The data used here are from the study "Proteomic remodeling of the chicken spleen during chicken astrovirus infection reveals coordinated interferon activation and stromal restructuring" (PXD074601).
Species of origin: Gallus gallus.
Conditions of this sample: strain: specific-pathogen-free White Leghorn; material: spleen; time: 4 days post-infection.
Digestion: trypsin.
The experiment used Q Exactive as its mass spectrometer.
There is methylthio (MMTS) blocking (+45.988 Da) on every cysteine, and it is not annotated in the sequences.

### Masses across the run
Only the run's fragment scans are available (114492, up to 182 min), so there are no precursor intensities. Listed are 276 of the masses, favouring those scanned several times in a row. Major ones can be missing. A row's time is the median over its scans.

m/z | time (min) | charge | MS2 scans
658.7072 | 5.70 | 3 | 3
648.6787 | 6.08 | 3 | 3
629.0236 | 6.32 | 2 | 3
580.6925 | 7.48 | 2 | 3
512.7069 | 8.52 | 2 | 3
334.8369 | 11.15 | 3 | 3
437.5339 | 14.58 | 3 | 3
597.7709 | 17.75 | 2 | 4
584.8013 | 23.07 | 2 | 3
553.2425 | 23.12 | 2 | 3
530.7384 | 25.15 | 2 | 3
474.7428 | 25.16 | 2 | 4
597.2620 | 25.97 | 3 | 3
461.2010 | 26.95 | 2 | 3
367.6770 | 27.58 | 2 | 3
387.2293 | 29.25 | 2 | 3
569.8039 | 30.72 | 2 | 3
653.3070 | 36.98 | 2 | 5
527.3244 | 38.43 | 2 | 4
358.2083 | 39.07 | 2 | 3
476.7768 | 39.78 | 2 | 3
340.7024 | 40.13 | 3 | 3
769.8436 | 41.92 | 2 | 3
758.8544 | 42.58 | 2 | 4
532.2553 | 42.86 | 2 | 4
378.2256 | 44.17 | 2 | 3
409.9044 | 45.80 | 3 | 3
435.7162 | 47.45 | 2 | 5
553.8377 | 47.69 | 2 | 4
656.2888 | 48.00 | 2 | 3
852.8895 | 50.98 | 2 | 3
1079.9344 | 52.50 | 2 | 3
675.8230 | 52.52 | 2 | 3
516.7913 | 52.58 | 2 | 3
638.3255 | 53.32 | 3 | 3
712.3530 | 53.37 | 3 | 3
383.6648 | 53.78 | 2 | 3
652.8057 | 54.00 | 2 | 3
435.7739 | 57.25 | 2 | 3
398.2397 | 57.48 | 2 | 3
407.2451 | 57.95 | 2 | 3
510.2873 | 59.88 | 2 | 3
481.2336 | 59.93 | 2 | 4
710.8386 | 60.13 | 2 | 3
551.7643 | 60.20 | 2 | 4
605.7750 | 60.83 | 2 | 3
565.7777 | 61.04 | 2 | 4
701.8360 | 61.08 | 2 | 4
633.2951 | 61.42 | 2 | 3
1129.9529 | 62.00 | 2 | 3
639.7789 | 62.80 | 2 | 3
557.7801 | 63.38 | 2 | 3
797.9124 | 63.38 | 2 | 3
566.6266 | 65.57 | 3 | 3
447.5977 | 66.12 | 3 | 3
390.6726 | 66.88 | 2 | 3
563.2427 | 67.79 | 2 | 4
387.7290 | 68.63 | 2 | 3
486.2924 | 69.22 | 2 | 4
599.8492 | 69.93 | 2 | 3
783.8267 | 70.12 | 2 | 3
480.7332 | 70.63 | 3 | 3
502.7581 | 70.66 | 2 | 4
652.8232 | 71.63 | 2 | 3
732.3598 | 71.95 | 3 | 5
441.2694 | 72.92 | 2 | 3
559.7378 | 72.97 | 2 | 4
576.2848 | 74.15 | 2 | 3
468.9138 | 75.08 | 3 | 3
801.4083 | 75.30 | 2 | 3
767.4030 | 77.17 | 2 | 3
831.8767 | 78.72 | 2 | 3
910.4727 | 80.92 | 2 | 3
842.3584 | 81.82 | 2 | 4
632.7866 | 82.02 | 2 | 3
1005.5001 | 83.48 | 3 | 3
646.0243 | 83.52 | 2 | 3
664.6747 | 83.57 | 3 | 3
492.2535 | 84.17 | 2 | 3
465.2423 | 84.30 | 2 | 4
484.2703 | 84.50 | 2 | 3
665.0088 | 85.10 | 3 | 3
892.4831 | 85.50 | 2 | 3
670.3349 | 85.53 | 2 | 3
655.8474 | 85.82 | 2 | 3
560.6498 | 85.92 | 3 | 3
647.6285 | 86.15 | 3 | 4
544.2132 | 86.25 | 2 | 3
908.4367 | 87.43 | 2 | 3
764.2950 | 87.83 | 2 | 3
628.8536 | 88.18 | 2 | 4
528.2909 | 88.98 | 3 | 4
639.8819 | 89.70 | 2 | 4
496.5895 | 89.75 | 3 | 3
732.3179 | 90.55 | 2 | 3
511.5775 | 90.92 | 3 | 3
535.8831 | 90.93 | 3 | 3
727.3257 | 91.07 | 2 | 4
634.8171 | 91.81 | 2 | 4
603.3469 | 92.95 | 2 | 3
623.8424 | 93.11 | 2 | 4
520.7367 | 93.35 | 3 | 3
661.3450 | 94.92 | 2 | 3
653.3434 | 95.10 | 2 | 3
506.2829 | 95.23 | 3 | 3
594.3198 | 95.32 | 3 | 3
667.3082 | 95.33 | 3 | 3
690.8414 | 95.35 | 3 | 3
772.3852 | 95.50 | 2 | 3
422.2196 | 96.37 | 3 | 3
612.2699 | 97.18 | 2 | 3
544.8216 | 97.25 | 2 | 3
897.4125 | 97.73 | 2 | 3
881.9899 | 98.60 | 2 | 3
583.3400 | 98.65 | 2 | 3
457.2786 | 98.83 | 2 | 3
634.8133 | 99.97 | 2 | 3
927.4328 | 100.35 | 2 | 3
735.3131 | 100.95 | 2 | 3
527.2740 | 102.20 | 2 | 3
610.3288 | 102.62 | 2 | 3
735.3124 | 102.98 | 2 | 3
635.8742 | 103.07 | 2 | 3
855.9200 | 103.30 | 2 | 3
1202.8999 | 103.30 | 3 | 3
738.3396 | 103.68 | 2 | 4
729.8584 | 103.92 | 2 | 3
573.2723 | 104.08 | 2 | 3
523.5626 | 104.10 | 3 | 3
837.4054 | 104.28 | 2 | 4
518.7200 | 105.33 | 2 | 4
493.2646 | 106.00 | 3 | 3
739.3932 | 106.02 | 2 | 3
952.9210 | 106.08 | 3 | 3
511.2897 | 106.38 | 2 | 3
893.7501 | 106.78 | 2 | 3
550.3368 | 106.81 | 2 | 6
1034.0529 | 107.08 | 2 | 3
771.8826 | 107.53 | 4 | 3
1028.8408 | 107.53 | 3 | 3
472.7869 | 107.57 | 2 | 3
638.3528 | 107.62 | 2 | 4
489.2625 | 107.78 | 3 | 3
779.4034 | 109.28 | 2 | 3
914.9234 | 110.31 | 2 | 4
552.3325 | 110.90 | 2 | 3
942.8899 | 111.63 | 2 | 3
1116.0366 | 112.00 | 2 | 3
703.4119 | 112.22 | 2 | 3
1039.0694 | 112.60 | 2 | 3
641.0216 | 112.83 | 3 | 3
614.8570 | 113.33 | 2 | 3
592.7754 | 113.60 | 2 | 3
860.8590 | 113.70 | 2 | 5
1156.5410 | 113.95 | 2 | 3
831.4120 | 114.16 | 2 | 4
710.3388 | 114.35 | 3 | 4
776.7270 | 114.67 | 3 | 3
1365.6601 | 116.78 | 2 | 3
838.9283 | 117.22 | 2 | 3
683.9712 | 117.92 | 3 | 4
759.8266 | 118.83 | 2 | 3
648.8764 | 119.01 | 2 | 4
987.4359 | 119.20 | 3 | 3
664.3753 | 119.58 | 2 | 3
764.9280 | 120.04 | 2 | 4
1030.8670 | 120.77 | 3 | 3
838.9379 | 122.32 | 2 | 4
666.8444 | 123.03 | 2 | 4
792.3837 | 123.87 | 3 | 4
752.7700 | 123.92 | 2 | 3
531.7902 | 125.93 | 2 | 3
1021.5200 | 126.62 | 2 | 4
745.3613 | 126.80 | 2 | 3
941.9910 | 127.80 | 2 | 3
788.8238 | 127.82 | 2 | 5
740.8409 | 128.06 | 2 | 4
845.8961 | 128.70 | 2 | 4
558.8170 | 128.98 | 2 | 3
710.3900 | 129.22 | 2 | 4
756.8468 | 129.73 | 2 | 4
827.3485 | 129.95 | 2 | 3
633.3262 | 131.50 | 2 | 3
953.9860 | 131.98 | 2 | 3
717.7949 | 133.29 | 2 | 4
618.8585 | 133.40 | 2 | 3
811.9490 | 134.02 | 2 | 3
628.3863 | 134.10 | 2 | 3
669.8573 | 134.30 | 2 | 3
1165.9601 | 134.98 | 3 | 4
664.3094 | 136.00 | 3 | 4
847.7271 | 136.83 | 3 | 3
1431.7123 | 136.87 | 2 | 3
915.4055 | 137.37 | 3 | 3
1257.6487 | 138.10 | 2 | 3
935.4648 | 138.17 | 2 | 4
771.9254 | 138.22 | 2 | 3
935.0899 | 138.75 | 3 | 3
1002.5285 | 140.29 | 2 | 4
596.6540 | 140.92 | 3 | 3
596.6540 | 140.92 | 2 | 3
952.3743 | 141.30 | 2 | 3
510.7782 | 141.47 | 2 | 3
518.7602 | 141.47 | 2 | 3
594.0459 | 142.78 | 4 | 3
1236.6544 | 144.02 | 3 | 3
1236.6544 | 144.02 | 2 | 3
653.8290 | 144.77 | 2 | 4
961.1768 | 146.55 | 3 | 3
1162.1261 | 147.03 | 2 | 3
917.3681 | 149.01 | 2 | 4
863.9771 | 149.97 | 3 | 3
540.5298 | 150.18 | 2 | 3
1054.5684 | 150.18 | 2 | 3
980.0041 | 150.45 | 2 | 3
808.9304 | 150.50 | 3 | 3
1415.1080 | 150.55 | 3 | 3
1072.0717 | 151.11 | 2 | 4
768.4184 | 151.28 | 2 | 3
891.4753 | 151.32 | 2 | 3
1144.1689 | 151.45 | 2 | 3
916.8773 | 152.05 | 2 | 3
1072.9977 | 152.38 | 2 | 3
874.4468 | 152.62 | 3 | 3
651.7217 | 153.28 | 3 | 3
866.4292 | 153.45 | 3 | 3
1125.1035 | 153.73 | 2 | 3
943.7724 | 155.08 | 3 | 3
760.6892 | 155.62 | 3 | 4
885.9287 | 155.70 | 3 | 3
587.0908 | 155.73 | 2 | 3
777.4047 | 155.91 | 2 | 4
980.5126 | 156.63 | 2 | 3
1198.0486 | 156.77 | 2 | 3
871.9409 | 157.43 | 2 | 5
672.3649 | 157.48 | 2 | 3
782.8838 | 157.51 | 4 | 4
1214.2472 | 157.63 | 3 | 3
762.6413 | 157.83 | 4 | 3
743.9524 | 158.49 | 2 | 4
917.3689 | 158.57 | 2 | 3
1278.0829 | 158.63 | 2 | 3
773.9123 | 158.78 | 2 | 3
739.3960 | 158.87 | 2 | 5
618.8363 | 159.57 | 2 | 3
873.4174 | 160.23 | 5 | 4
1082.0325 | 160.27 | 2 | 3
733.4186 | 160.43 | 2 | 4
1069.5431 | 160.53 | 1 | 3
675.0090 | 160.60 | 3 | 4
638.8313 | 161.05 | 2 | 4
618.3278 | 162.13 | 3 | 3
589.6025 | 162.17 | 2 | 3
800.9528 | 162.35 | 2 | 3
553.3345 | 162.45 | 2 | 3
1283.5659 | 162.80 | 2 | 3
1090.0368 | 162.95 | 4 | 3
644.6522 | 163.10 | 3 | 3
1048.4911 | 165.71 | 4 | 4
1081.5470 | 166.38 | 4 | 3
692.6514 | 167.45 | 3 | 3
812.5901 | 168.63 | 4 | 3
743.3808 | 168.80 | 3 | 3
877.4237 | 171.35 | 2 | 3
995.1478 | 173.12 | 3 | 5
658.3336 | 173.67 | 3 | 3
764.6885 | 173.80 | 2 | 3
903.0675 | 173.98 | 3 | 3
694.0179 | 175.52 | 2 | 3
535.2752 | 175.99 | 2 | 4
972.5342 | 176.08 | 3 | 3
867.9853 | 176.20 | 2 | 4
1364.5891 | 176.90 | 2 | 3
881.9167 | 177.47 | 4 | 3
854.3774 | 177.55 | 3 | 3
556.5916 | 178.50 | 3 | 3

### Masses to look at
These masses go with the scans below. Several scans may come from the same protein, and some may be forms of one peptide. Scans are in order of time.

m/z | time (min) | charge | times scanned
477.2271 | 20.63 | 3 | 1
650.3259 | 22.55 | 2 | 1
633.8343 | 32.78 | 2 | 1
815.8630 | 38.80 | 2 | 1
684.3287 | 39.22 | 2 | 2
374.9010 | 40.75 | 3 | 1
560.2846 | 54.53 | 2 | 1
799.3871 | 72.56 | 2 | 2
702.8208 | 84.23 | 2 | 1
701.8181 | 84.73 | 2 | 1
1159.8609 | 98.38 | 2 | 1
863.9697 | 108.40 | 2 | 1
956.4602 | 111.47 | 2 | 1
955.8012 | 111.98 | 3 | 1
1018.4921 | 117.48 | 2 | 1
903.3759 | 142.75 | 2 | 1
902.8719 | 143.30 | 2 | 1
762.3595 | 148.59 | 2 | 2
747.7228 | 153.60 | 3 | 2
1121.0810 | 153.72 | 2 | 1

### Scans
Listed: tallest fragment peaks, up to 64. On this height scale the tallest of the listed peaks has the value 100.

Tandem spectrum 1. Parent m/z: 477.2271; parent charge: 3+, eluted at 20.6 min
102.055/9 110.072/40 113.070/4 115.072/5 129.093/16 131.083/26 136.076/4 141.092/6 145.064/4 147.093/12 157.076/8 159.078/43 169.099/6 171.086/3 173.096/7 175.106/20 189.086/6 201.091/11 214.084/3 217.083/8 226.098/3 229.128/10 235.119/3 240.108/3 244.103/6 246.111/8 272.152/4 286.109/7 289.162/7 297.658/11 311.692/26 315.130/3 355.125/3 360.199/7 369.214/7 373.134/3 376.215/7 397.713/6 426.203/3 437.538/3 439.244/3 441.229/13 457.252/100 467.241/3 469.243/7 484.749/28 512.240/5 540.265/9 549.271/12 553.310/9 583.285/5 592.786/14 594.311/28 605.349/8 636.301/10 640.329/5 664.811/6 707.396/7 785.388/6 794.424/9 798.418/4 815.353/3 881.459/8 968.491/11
Putative peptide: TGSSESSSLHPAGGR (confident, 99%)
What each peak is: 102.055 -> immonium E, 110.072 -> immonium H, 131.083 -> a(2), 159.078 -> b(2), 169.099 -> int. PA, 189.086 -> int. SE-CO, 217.083 -> int. SE, 229.128 -> y(5)++, 235.119 -> int. HP, 246.111 -> b(3), 289.162 -> y(3), 297.658 -> y(6)++, 315.130 -> b(4)-H2O, 360.199 -> y(4), 397.713 -> y(8)++, 441.229 -> y(9)++, 457.252 -> y(5), 484.749 -> y(10)++, 540.265 -> y(11)-H2O++, 549.271 -> y(11)++, 592.786 -> y(12)++, 594.311 -> y(6), 636.301 -> y(13)++, 664.811 -> y(14)++, 707.396 -> y(7), 794.424 -> y(8), 881.459 -> y(9), 968.491 -> y(10)

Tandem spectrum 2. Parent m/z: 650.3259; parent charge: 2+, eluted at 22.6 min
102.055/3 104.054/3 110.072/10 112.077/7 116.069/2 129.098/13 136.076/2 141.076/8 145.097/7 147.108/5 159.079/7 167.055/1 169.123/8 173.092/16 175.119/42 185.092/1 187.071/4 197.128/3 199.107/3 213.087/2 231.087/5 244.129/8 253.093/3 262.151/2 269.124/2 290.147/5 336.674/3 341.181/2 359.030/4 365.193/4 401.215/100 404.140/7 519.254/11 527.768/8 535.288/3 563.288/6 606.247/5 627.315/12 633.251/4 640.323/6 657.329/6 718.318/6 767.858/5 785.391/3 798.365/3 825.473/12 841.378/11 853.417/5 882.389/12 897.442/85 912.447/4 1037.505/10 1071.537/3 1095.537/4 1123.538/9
Putative peptide: TAAPVGERDPER as its M+2 isotope (tentative, 60%)
What each peak is: 102.055 -> immonium E, 145.097 -> a(2), 173.092 -> b(2), 175.119 -> y(1), 185.092 -> int. DP-CO, 187.071 -> int. GE, 197.128 -> int. PV, 213.087 -> int. DP, 244.129 -> b(3), 341.181 -> b(4), 401.215 -> y(3), 519.254 -> y(9)-NH3++, 527.768 -> y(9)++, 563.288 -> y(10)++, 640.323 -> precursor-H2O++, 841.378 -> y(7)-NH3, 897.442 -> b(9), 1037.505 -> y(9)-NH3, 1095.537 -> a(11), 1123.538 -> b(11)

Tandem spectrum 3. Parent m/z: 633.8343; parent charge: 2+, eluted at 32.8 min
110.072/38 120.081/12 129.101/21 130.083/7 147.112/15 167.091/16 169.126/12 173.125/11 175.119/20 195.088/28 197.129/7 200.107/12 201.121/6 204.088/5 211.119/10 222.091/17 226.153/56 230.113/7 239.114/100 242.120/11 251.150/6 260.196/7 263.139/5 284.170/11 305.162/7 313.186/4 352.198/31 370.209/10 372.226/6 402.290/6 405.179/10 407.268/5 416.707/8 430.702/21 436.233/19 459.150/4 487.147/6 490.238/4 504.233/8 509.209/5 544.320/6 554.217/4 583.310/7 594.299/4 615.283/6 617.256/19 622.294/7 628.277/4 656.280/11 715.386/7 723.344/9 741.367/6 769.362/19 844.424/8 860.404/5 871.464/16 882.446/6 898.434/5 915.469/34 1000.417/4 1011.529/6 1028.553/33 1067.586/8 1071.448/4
Putative peptide: THIAEGNHFIK (confident, 99%)
What each peak is: 110.072 -> immonium H, 120.081 -> immonium F, 129.101 -> y(1)-H2O, 147.112 -> y(1), 211.119 -> a(2), 239.114 -> b(2), 251.150 -> int. HI, 260.196 -> y(2), 352.198 -> b(3), 407.268 -> y(3), 430.702 -> b(8)++, 504.233 -> b(9)++, 544.320 -> y(4), 583.310 -> y(10)++, 715.386 -> y(6), 723.344 -> b(7), 844.424 -> y(7), 860.404 -> b(8), 898.434 -> y(8)-NH3, 915.469 -> y(8), 1011.529 -> y(9)-NH3, 1028.553 -> y(9)

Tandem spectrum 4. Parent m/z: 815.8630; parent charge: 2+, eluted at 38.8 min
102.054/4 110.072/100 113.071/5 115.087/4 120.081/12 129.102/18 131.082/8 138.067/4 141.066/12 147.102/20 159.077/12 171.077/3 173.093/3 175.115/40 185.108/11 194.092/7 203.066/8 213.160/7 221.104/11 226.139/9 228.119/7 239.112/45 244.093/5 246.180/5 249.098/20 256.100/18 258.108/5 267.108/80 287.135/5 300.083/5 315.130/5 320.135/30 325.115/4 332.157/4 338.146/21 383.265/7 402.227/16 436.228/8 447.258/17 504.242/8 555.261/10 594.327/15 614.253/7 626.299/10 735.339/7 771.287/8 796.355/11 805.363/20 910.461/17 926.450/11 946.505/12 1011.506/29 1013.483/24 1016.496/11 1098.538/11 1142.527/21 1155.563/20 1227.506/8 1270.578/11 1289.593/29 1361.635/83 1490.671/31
Putative peptide: GTDSDGSTTSQFSNVK (confident, 99%)
What each peak is: 120.081 -> immonium F, 129.102 -> y(1)-H2O, 131.082 -> a(2), 141.066 -> b(2)-H2O, 159.077 -> b(2), 246.180 -> y(2), 447.258 -> y(4), 594.327 -> y(5), 910.461 -> y(8), 1011.506 -> y(9), 1098.538 -> y(10), 1155.563 -> y(11), 1270.578 -> y(12)

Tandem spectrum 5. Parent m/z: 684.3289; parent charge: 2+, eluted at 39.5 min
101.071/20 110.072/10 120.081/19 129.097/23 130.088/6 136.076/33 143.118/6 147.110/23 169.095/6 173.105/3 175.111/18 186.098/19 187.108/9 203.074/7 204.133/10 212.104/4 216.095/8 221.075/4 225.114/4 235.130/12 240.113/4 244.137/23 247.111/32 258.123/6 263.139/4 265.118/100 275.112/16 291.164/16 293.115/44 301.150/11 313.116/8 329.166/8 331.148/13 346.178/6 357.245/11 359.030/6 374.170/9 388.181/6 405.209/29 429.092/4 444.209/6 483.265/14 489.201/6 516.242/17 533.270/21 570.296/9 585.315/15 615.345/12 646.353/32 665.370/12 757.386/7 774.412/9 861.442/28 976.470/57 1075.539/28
Putative peptide: EYVDSQLQNSGK (confident, 99%)
What each peak is: 101.071 -> immonium Q, 130.088 -> y(1)-NH3, 136.076 -> immonium Y, 187.108 -> y(2)-NH3, 204.133 -> y(2), 263.139 -> int. YV, 265.118 -> a(2), 291.164 -> y(3), 293.115 -> b(2), 374.170 -> b(3)-H2O, 388.181 -> y(4)-NH3, 405.209 -> y(4), 444.209 -> int. DSQL, 489.201 -> b(4)-H2O, 516.242 -> y(5)-NH3, 533.270 -> y(5), 646.353 -> y(6), 757.386 -> y(7)-NH3, 774.412 -> y(7), 861.442 -> y(8), 976.470 -> y(9), 1075.539 -> y(10)

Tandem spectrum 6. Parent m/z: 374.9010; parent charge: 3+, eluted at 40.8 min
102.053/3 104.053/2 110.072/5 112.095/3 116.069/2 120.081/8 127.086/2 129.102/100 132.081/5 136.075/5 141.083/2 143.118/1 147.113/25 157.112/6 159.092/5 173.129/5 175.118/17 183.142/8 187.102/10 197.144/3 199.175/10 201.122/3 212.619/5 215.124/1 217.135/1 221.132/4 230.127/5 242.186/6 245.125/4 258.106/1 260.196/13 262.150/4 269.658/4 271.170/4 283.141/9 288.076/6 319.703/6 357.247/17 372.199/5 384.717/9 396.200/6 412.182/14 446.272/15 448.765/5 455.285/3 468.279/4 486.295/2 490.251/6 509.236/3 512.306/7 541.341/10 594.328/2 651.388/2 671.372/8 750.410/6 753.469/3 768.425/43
Putative peptide: LLKPGQEPLK (confident, 99%)
What each peak is: 129.102 -> y(1)-H2O, 147.113 -> y(1), 242.186 -> y(2)-H2O, 260.196 -> y(2), 283.141 -> int. PGQ, 357.247 -> y(3), 384.717 -> y(7)++, 412.182 -> int. PGQE, 448.765 -> y(8)++, 468.279 -> y(4)-H2O, 486.295 -> y(4), 509.236 -> int. PGQEP, 671.372 -> y(6), 750.410 -> y(7)-H2O, 768.425 -> y(7)

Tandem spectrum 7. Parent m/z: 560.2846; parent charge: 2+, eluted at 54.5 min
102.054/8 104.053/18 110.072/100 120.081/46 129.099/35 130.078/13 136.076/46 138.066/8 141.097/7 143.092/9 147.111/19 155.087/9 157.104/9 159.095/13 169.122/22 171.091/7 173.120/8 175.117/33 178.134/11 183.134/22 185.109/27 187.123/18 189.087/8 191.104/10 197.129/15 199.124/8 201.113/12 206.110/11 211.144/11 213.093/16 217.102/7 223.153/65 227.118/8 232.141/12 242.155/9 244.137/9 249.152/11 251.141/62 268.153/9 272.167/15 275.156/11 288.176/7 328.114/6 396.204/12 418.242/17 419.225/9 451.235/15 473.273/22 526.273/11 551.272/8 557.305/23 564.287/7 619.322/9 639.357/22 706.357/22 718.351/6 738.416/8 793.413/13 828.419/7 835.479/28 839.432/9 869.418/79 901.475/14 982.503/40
Putative peptide: HLYSAEMLR (confident, 99%)
What each peak is: 102.054 -> immonium E, 104.053 -> immonium M, 110.072 -> immonium H, 136.076 -> immonium Y, 175.117 -> y(1), 223.153 -> a(2), 396.204 -> b(3)-H2O, 551.272 -> precursor-H2O++, 619.322 -> y(5), 706.357 -> y(6), 869.418 -> y(7), 982.503 -> y(8)

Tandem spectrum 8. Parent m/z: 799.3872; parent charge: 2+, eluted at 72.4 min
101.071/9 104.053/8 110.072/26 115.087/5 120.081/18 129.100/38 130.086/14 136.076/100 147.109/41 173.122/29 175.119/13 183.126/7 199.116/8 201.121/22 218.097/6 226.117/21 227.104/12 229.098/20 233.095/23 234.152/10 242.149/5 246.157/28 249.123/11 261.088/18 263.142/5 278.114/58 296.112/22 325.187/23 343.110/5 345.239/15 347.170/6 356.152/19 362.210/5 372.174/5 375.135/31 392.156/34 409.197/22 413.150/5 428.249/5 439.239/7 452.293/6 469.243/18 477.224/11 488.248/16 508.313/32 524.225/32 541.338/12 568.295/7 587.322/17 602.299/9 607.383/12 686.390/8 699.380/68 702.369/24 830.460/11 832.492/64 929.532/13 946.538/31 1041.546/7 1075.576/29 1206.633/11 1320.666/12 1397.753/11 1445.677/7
Putative peptide: YNNMENPQVYVVK (confident, 99%)
What each peak is: 101.071 -> immonium Q, 104.053 -> immonium M, 130.086 -> y(1)-NH3, 136.076 -> immonium Y, 261.088 -> b(2)-NH3, 278.114 -> b(2), 325.187 -> int. PQV, 362.210 -> int. VYV, 375.135 -> b(3)-NH3, 392.156 -> b(3), 488.248 -> int. PQVY, 508.313 -> y(4), 587.322 -> int. PQVYV, 607.383 -> y(5), 686.390 -> int. PQVYVV, 832.492 -> y(7), 946.538 -> y(8), 1075.576 -> y(9), 1206.633 -> y(10), 1320.666 -> y(11)

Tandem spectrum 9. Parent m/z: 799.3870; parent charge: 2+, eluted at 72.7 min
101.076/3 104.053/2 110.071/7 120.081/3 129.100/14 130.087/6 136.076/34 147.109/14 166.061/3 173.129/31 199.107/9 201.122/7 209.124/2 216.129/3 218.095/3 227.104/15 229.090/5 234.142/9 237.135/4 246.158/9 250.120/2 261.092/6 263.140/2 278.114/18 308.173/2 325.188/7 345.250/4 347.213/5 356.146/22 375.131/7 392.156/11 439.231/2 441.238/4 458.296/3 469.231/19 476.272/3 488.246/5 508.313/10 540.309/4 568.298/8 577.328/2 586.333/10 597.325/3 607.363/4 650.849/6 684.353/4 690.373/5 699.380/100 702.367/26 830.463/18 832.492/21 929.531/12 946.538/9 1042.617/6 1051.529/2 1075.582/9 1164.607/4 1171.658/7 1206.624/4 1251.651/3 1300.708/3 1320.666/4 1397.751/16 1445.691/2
Same precursor as scan 8 and at about the same time. Recurring here: scan 8's b(2), b(3), y(4), y(7), y(8), y(9), y(10) and y(11).
Putative peptide: YNNMENPQVYVVK (confident, 99%)
What each peak is: 104.053 -> immonium M, 130.087 -> y(1)-NH3, 136.076 -> immonium Y, 250.120 -> a(2), 278.114 -> b(2), 325.188 -> int. PQV, 345.250 -> y(3), 375.131 -> b(3)-NH3, 392.156 -> b(3), 439.231 -> int. NPQV, 508.313 -> y(4), 832.492 -> y(7), 946.538 -> y(8), 1075.582 -> y(9), 1206.624 -> y(10), 1320.666 -> y(11)

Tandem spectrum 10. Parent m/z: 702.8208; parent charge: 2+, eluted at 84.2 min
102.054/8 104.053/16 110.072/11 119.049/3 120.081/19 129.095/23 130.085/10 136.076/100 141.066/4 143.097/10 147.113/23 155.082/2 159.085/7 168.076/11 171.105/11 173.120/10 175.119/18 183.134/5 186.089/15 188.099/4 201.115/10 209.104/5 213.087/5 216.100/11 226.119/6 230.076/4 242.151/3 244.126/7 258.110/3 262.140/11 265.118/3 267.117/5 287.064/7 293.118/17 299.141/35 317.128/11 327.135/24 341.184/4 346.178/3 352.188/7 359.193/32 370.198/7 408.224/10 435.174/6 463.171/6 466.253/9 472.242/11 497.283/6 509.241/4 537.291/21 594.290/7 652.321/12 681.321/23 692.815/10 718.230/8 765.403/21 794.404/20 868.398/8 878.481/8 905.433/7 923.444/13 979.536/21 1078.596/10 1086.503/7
Putative peptide: QGMYELSADNFK as its M+2 isotope (confident, 99%)
What each peak is: 102.054 -> immonium E, 104.053 -> immonium M, 120.081 -> immonium F, 130.085 -> y(1)-NH3, 136.076 -> immonium Y, 147.113 -> y(1), 168.076 -> b(2)-H2O, 186.089 -> b(2), 317.128 -> b(3), 408.224 -> y(3), 463.171 -> b(4)-NH3, 594.290 -> y(5), 681.321 -> y(6), 692.815 -> precursor-H2O++, 794.404 -> y(7), 905.433 -> y(8)-H2O, 923.444 -> y(8), 1086.503 -> y(9)

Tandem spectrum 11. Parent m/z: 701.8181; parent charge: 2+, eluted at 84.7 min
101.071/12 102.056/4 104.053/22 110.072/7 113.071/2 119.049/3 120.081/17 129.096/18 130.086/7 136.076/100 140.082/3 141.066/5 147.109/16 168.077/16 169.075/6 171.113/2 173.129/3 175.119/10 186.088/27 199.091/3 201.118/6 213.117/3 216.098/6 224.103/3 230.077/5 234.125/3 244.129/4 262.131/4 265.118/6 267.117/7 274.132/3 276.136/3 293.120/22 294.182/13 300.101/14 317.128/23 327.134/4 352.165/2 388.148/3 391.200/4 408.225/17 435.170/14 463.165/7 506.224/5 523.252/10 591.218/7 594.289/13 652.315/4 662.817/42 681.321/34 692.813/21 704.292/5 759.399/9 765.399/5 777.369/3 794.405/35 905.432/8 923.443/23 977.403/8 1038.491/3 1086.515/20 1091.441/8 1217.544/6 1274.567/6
Putative peptide: QGMYELSADNFK (confident, 99%)
What each peak is: 101.071 -> a(1), 102.056 -> immonium E, 104.053 -> immonium M, 120.081 -> immonium F, 130.086 -> y(1)-NH3, 136.076 -> immonium Y, 168.077 -> b(2)-H2O, 186.088 -> b(2), 230.077 -> int. DN, 294.182 -> y(2), 300.101 -> b(3)-NH3, 317.128 -> b(3), 388.148 -> int. SADN, 391.200 -> y(3)-NH3, 408.225 -> y(3), 463.165 -> b(4)-NH3, 506.224 -> y(4)-NH3, 523.252 -> y(4), 591.218 -> b(5)-H2O, 594.289 -> y(5), 681.321 -> y(6), 692.813 -> precursor-H2O++, 794.405 -> y(7), 905.432 -> y(8)-H2O, 923.443 -> y(8), 977.403 -> b(9)-H2O, 1086.515 -> y(9), 1091.441 -> b(10)-H2O, 1217.544 -> y(10), 1274.567 -> y(11)

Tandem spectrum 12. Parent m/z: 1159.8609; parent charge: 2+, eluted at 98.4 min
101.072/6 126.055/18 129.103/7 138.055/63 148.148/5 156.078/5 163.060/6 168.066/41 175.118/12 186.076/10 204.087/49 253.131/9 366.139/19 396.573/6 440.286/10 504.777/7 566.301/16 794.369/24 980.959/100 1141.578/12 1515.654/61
Putative peptide: no peptide assigned

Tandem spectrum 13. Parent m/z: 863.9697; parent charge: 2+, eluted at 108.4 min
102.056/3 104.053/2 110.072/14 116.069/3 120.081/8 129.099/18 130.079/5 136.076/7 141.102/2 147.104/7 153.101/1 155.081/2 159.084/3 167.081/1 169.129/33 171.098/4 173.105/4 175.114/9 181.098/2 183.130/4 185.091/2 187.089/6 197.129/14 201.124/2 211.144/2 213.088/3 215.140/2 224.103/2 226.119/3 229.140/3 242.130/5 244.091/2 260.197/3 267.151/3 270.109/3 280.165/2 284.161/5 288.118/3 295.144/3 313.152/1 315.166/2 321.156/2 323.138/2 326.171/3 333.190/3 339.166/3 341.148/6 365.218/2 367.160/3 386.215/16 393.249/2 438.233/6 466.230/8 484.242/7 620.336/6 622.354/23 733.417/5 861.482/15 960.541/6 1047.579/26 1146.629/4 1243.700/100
Putative peptide: EGTPVPVSVQLSSITGR (confident, 99%)
What each peak is: 102.056 -> a(1), 197.129 -> int. PV, 201.124 -> int. LS, 215.140 -> int. IT, 270.109 -> b(3)-H2O, 284.161 -> int. PVS, 288.118 -> b(3), 315.166 -> int. SVQ, 333.190 -> y(3), 367.160 -> b(4)-H2O, 393.249 -> int. PVPV, 466.230 -> b(5)-H2O, 484.242 -> b(5), 620.336 -> y(6), 622.354 -> y(12)++, 733.417 -> y(7), 861.482 -> y(8), 960.541 -> y(9), 1047.579 -> y(10), 1146.629 -> y(11), 1243.700 -> y(12)

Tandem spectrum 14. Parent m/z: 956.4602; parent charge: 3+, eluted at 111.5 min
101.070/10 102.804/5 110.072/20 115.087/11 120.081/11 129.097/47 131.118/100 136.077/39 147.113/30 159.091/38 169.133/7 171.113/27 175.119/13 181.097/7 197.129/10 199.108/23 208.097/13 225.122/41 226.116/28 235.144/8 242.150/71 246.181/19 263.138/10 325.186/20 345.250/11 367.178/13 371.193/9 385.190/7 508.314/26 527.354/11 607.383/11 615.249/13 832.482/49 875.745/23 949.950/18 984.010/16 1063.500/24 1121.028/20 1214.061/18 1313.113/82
Putative peptide: LQPTWNDLGDKYN(deam)NMENPQVYVVK as its M+1 isotope (doubtful, 30%); alternatively LQPTWNDLGDKYNNMEN(deam)PQVYVVK as its M+1 isotope (doubtful, 30%); alternatively LQPTWNDLGDKYNN(deam)MENPQVYVVK as its M+1 isotope (doubtful, 25%)
What each peak is, assuming the first: 101.070 -> immonium Q, 136.077 -> immonium Y, 147.113 -> y(1), 159.091 -> immonium W, 171.113 -> int. LG, 181.097 -> int. PT-H2O, 199.108 -> int. PT, 225.122 -> b(2)-NH3, 226.116 -> int. QP, 235.144 -> int. VY-CO, 242.150 -> b(2), 246.181 -> y(2), 263.138 -> int. VY, 325.186 -> int. PQV, 345.250 -> y(3), 367.178 -> int. PTW-H2O, 385.190 -> int. PTW, 508.314 -> y(4), 607.383 -> y(5), 832.482 -> y(7), 875.745 -> y(22)+++, 949.950 -> y(16)++, 1121.028 -> y(19)++, 1214.061 -> y(20)++, 1313.113 -> y(22)++

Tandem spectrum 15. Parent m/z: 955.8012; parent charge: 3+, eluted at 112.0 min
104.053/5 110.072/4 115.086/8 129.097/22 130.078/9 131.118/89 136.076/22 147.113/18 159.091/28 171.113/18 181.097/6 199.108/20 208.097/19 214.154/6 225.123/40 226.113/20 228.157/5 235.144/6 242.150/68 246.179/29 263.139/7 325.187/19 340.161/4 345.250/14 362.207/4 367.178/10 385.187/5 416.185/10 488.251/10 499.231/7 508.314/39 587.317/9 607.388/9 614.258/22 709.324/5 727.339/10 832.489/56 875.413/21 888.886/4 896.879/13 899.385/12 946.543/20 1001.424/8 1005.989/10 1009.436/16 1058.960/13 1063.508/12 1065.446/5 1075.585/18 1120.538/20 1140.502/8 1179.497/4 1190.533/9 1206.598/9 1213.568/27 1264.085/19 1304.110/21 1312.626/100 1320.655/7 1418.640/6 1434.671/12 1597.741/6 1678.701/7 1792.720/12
Relative to scan 8, the neutral mass is about 1267.62 Da heavier. Recurring here: scan 8's y(4), y(5), y(7), y(8), y(9) and y(11).
Putative peptide: LQPTWNDLGDKYNNMENPQVYVVK (confident, 99%)
What each peak is: 104.053 -> immonium M, 136.076 -> immonium Y, 147.113 -> y(1), 159.091 -> immonium W, 171.113 -> int. LG, 181.097 -> int. PT-H2O, 199.108 -> int. PT, 214.154 -> a(2), 225.123 -> b(2)-NH3, 235.144 -> int. VY-CO, 242.150 -> b(2), 246.179 -> y(2), 263.139 -> int. VY, 325.187 -> int. PQV, 340.161 -> int. NPQ, 345.250 -> y(3), 362.207 -> int. VYV, 367.178 -> int. PTW-H2O, 385.187 -> int. PTW, 488.251 -> int. PQVY, 499.231 -> int. PTWN, 508.314 -> y(4), 587.317 -> int. PQVYV, 607.388 -> y(5), 614.258 -> int. PTWND, 727.339 -> int. PTWNDL, 832.489 -> y(7), 875.413 -> y(22)+++, 946.543 -> y(8), 1005.989 -> y(17)++, 1063.508 -> y(18)++, 1075.585 -> y(9), 1120.538 -> y(19)++, 1206.598 -> y(10), 1213.568 -> y(20)++, 1264.085 -> y(21)++, 1304.110 -> y(22)-NH3++, 1312.626 -> y(22)++, 1320.655 -> y(11), 1597.741 -> y(13)

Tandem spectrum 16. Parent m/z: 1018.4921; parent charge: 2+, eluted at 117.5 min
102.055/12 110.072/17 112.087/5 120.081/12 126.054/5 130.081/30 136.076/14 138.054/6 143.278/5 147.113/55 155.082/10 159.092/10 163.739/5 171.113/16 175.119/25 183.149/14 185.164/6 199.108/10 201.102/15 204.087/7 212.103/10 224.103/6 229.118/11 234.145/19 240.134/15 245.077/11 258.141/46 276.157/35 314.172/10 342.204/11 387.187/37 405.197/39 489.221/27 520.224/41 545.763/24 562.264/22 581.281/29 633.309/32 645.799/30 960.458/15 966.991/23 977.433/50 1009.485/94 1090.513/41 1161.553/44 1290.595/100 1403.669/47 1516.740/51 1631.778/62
Putative peptide: RFEETGQELAELLDEEK (confident, 99%)
What each peak is: 102.055 -> immonium E, 112.087 -> immonium R-NH3, 120.081 -> immonium F, 147.113 -> y(1), 229.118 -> int. LD, 245.077 -> int. DE, 258.141 -> y(2)-H2O, 276.157 -> y(2), 314.172 -> int. ELA, 342.204 -> int. LLD, 387.187 -> y(3)-H2O, 405.197 -> y(3), 489.221 -> b(8)++, 520.224 -> y(4), 545.763 -> b(9)++, 562.264 -> b(4), 581.281 -> b(10)++, 633.309 -> y(5), 645.799 -> b(11)++, 977.433 -> b(8), 1009.485 -> precursor-H2O++, 1090.513 -> b(9), 1161.553 -> b(10), 1290.595 -> b(11), 1403.669 -> b(12), 1516.740 -> b(13), 1631.778 -> b(14)

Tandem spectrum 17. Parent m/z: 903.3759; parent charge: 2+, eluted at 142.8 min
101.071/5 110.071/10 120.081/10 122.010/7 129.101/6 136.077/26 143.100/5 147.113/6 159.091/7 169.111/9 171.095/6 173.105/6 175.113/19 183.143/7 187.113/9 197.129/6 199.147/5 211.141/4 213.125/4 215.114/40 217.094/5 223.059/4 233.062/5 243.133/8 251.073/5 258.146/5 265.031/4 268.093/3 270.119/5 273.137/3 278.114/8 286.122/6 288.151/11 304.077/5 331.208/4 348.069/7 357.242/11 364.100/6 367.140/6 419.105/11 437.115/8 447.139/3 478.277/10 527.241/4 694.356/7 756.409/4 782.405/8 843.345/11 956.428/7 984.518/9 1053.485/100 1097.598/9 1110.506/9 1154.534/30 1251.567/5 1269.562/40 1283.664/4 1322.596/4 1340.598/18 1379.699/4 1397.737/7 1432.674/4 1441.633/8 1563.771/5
Putative peptide: VDCTADTPLCSEFGVR as its M+1 isotope (confident, 99%)
What each peak is: 120.081 -> immonium F, 265.031 -> int. DC, 331.208 -> y(3), 364.100 -> b(3), 437.115 -> int. DCTA, 447.139 -> b(4)-H2O, 478.277 -> y(4), 527.241 -> y(9)++, 694.356 -> y(6), 843.345 -> y(7), 956.428 -> y(8), 1053.485 -> y(9), 1154.534 -> y(10), 1269.562 -> y(11), 1322.596 -> y(12)-H2O, 1340.598 -> y(12), 1441.633 -> y(13)

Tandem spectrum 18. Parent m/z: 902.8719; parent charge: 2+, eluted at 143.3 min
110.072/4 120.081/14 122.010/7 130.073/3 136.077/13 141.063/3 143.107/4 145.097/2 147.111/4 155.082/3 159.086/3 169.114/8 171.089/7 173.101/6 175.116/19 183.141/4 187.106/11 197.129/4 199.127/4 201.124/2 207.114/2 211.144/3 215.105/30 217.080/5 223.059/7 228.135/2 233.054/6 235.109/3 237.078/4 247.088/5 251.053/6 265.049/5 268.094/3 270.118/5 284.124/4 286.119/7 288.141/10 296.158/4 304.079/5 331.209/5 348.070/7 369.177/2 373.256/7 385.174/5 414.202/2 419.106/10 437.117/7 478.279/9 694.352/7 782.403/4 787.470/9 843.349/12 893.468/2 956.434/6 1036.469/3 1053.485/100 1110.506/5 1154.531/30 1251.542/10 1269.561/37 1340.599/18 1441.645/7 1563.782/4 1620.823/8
Putative peptide: VDCTADTPLCSEFGVR (confident, 99%)
What each peak is: 120.081 -> immonium F, 187.106 -> a(2), 211.144 -> int. PL, 215.105 -> b(2), 217.080 -> int. DT, 223.059 -> int. CT-CO, 251.053 -> int. CT, 331.209 -> y(3), 385.174 -> int. ADTP, 437.117 -> int. DCTA, 478.279 -> y(4), 694.352 -> y(6), 843.349 -> y(7), 956.434 -> y(8), 1036.469 -> y(9)-NH3, 1053.485 -> y(9), 1154.531 -> y(10), 1251.542 -> y(11)-H2O, 1269.561 -> y(11), 1340.599 -> y(12), 1441.645 -> y(13)

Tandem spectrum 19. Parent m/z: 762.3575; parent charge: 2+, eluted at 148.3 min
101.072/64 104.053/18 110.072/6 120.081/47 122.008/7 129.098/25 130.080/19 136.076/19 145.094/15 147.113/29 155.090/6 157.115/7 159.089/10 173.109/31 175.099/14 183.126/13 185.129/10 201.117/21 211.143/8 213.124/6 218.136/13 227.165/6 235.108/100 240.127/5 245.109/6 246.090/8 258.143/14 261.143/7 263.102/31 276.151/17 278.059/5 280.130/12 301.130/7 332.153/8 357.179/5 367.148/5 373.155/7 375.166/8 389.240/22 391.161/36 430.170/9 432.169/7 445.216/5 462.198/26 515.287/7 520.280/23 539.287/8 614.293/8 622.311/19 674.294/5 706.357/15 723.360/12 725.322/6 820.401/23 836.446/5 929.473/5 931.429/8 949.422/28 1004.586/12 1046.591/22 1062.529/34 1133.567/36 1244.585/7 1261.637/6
Putative peptide: DFQALENWMLEK (fairly confident, 90%)
What each peak is: 101.072 -> immonium Q, 104.053 -> immonium M, 120.081 -> immonium F, 147.113 -> y(1), 159.089 -> immonium W, 185.129 -> int. AL, 235.108 -> a(2), 258.143 -> y(2)-H2O, 263.102 -> b(2), 301.130 -> int. NW, 357.179 -> int. LEN, 373.155 -> b(3)-H2O, 389.240 -> y(3), 391.161 -> b(3), 430.170 -> int. ENW, 432.169 -> int. NWM, 462.198 -> b(4), 520.280 -> y(4), 622.311 -> y(10)-H2O++, 706.357 -> y(5), 820.401 -> y(6), 931.429 -> y(7)-H2O, 1062.529 -> y(8), 1133.567 -> y(9)

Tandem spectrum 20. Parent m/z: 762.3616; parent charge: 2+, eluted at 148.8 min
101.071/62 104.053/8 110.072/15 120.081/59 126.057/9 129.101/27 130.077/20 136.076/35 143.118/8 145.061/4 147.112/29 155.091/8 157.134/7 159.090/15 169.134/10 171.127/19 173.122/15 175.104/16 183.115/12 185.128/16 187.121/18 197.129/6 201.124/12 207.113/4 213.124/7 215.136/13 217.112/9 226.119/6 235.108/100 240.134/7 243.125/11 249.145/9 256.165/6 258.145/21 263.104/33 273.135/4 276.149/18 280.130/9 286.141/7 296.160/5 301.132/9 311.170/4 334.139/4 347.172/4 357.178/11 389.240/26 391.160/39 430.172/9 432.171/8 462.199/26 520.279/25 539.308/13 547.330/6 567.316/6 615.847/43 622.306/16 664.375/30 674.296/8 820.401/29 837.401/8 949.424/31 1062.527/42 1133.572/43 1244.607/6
The same precursor as scan 19. Recurring here: that scan's b(3), b(4), y(1), y(3), y(4), y(6), y(8) and y(9).
Putative peptide: DFQALENWMLEK (confident, 99%)
What each peak is: 101.071 -> immonium Q, 104.053 -> immonium M, 120.081 -> immonium F, 129.101 -> y(1)-H2O, 147.112 -> y(1), 157.134 -> int. AL-CO, 159.090 -> immonium W, 185.128 -> int. AL, 235.108 -> a(2), 258.145 -> y(2)-H2O, 263.104 -> b(2), 347.172 -> int. FQA, 357.178 -> int. LEN, 389.240 -> y(3), 391.160 -> b(3), 430.172 -> int. ENW, 432.171 -> int. NWM, 462.199 -> b(4), 520.279 -> y(4), 622.306 -> y(10)-H2O++, 820.401 -> y(6), 1062.527 -> y(8), 1133.572 -> y(9), 1244.607 -> y(10)-NH3

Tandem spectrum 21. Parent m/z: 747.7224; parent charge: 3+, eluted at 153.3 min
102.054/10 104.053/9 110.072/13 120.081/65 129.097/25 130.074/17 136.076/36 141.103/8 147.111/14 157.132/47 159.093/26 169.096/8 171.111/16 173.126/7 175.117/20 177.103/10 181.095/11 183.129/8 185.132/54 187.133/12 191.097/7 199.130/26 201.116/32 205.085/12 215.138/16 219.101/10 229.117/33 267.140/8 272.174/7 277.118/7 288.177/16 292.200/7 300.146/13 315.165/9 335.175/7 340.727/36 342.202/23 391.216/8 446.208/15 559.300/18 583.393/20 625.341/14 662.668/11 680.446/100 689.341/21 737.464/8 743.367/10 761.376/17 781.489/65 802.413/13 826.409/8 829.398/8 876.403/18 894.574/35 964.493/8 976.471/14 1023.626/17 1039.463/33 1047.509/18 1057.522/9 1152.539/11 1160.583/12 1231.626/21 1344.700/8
Putative peptide: ALAPTWEQLALAFEHSETVK (fairly confident, 90%)
What each peak is: 102.054 -> immonium E, 110.072 -> immonium H, 120.081 -> immonium F, 147.111 -> y(1), 157.132 -> a(2), 159.093 -> immonium W, 185.132 -> b(2), 662.668 -> y(17)+++, 829.398 -> y(7), 976.471 -> y(8), 1047.509 -> y(9), 1160.583 -> y(10), 1231.626 -> y(11), 1344.700 -> y(12)

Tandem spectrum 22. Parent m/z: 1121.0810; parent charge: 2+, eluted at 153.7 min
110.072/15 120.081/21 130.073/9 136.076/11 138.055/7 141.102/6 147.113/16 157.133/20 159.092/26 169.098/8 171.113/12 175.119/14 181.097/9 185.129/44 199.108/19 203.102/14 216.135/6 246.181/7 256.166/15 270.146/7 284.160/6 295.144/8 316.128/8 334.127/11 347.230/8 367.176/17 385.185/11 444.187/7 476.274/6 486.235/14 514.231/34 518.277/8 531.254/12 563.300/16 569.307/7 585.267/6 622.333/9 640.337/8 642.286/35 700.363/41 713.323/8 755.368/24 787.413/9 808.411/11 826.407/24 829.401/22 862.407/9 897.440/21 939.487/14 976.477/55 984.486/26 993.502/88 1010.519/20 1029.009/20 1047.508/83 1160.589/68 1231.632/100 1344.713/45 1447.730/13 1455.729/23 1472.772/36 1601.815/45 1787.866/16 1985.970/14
Same neutral mass as scan 21, at another charge and at about the same time. Recurring here: that scan's b(2), y(1), y(7), y(8), y(9), y(10), y(11) and y(12).
Putative peptide: ALAPTWEQLALAFEHSETVK (confident, 99%)
What each peak is: 110.072 -> immonium H, 120.081 -> immonium F, 141.102 -> int. AP-CO, 147.113 -> y(1), 157.133 -> a(2), 159.092 -> immonium W, 169.098 -> int. AP, 171.113 -> int. PT-CO, 181.097 -> int. PT-H2O, 185.129 -> b(2), 199.108 -> int. PT, 246.181 -> y(2), 256.166 -> b(3), 270.146 -> int. APT, 316.128 -> int. WE, 347.230 -> y(3), 367.176 -> int. PTW-H2O, 385.185 -> int. PTW, 444.187 -> int. WEQ, 476.274 -> y(4), 514.231 -> int. PTWE, 563.300 -> y(5), 622.333 -> b(6)-H2O, 640.337 -> b(6), 642.286 -> int. PTWEQ, 700.363 -> y(6), 755.368 -> int. PTWEQL, 829.401 -> y(7), 897.440 -> b(8), 976.477 -> y(8), 984.486 -> y(17)-H2O++, 993.502 -> y(17)++, 1010.519 -> b(9), 1029.009 -> y(18)++, 1047.508 -> y(9), 1160.589 -> y(10), 1231.632 -> y(11), 1344.713 -> y(12), 1455.729 -> y(13)-NH3, 1472.772 -> y(13), 1601.815 -> y(14), 1787.866 -> y(15), 1985.970 -> y(17)

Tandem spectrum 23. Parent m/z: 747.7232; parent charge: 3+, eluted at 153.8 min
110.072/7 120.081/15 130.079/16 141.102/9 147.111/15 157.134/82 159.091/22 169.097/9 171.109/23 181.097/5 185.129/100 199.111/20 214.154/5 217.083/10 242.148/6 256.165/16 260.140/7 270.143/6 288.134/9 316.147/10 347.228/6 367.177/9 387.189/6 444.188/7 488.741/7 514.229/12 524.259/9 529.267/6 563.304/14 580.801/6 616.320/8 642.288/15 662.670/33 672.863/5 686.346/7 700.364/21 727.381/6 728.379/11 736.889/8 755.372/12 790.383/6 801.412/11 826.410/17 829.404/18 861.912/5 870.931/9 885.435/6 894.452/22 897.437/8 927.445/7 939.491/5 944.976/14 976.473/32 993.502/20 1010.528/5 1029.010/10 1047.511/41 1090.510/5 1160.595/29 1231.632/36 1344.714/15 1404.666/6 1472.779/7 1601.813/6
The same neutral mass as scan 22, in a different charge state and at about the same time. The peaks in common include scan 22's y(8), y(9), y(10), y(11), y(12), y(13), y(14) and y(17)++.
Putative peptide: ALAPTWEQLALAFEHSETVK (confident, 99%)
What each peak is: 110.072 -> immonium H, 120.081 -> immonium F, 141.102 -> int. AP-CO, 147.111 -> y(1), 157.134 -> a(2), 159.091 -> immonium W, 169.097 -> int. AP, 185.129 -> b(2), 214.154 -> int. QL-CO, 217.083 -> int. SE, 242.148 -> int. QL, 256.165 -> b(3), 260.140 -> int. TW-CO, 270.143 -> int. APT, 288.134 -> int. TW, 347.228 -> y(3), 444.188 -> int. WEQ, 488.741 -> y(8)++, 514.229 -> int. PTWE, 524.259 -> y(9)++, 563.304 -> y(5), 580.801 -> y(10)++, 616.320 -> y(11)++, 642.288 -> int. PTWEQ, 662.670 -> y(17)+++, 672.863 -> y(12)++, 686.346 -> y(18)+++, 700.364 -> y(6), 728.379 -> y(13)-NH3++, 736.889 -> y(13)++, 755.372 -> int. PTWEQL, 801.412 -> y(14)++, 829.404 -> y(7), 894.452 -> y(15)++, 944.976 -> y(16)++, 976.473 -> y(8), 993.502 -> y(17)++, 1010.528 -> b(9), 1047.511 -> y(9), 1160.595 -> y(10), 1231.632 -> y(11), 1344.714 -> y(12), 1472.779 -> y(13), 1601.813 -> y(14)

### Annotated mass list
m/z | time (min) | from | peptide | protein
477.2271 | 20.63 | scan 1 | TGSSESSSLHPAGGR | RASAL3
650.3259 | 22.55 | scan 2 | TAAPVGERDPER as its M+2 isotope (uncertain) | RASAL3, if the peptide is right
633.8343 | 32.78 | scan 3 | THIAEGNHFIK | Thioredoxin domain-containing protein 5 (Q5ZIM7)
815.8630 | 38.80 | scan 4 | GTDSDGSTTSQFSNVK | RASAL3
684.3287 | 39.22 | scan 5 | EYVDSQLQNSGK | Thioredoxin domain-containing protein 5 (Q5ZIM7)
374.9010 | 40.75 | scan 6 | LLKPGQEPLK | Thioredoxin domain-containing protein 5 (Q5ZIM7)
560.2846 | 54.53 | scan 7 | HLYSAEMLR | Thioredoxin domain-containing protein 5 (Q5ZIM7)
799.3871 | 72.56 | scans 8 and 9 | YNNMENPQVYVVK | Thioredoxin domain-containing protein 5 (Q5ZIM7)
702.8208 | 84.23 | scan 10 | QGMYELSADNFK as its M+2 isotope | Thioredoxin domain-containing protein 5 (Q5ZIM7)
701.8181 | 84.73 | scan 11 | QGMYELSADNFK | Thioredoxin domain-containing protein 5 (Q5ZIM7)
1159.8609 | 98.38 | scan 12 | unlabelled | -
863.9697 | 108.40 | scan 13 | EGTPVPVSVQLSSITGR | RASAL3
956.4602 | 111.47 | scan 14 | LQPTWNDLGDKYN(deam)NMENPQVYVVK as its M+1 isotope (uncertain) | Thioredoxin domain-containing protein 5 (Q5ZIM7)
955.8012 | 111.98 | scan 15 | LQPTWNDLGDKYNNMENPQVYVVK | Thioredoxin domain-containing protein 5 (Q5ZIM7)
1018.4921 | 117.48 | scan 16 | RFEETGQELAELLDEEK | ARL3
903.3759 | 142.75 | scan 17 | VDCTADTPLCSEFGVR as its M+1 isotope | Thioredoxin domain-containing protein 5 (Q5ZIM7)
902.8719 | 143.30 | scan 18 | VDCTADTPLCSEFGVR | Thioredoxin domain-containing protein 5 (Q5ZIM7)
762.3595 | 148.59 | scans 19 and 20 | DFQALENWMLEK | Thioredoxin domain-containing protein 5 (Q5ZIM7)
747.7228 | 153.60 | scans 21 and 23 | ALAPTWEQLALAFEHSETVK | Thioredoxin domain-containing protein 5 (Q5ZIM7)
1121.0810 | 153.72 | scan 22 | ALAPTWEQLALAFEHSETVK | Thioredoxin domain-containing protein 5 (Q5ZIM7)

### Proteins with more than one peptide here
- Scans 1, 4 and 13: 3 peptides of RAS protein activator like 3 (RASAL3, A0A8V0XAM2). These scans cover residues 205-219, 235-250 and 799-815 of its 1102 residues. Scan 2 may belong here too.
- Scans 3, 5, 6, 7, 8, 9, 10, 11, 14, 15, 17, 18, 19, 20, 21, 22 and 23: 10 peptides of Thioredoxin domain-containing protein 5 (RCJMB04_24o2, Q5ZIM7). These scans cover residues 46-54, 77-116, 123-132, 138-149, 171-193, 204-223 and 270-281 of its 414 residues.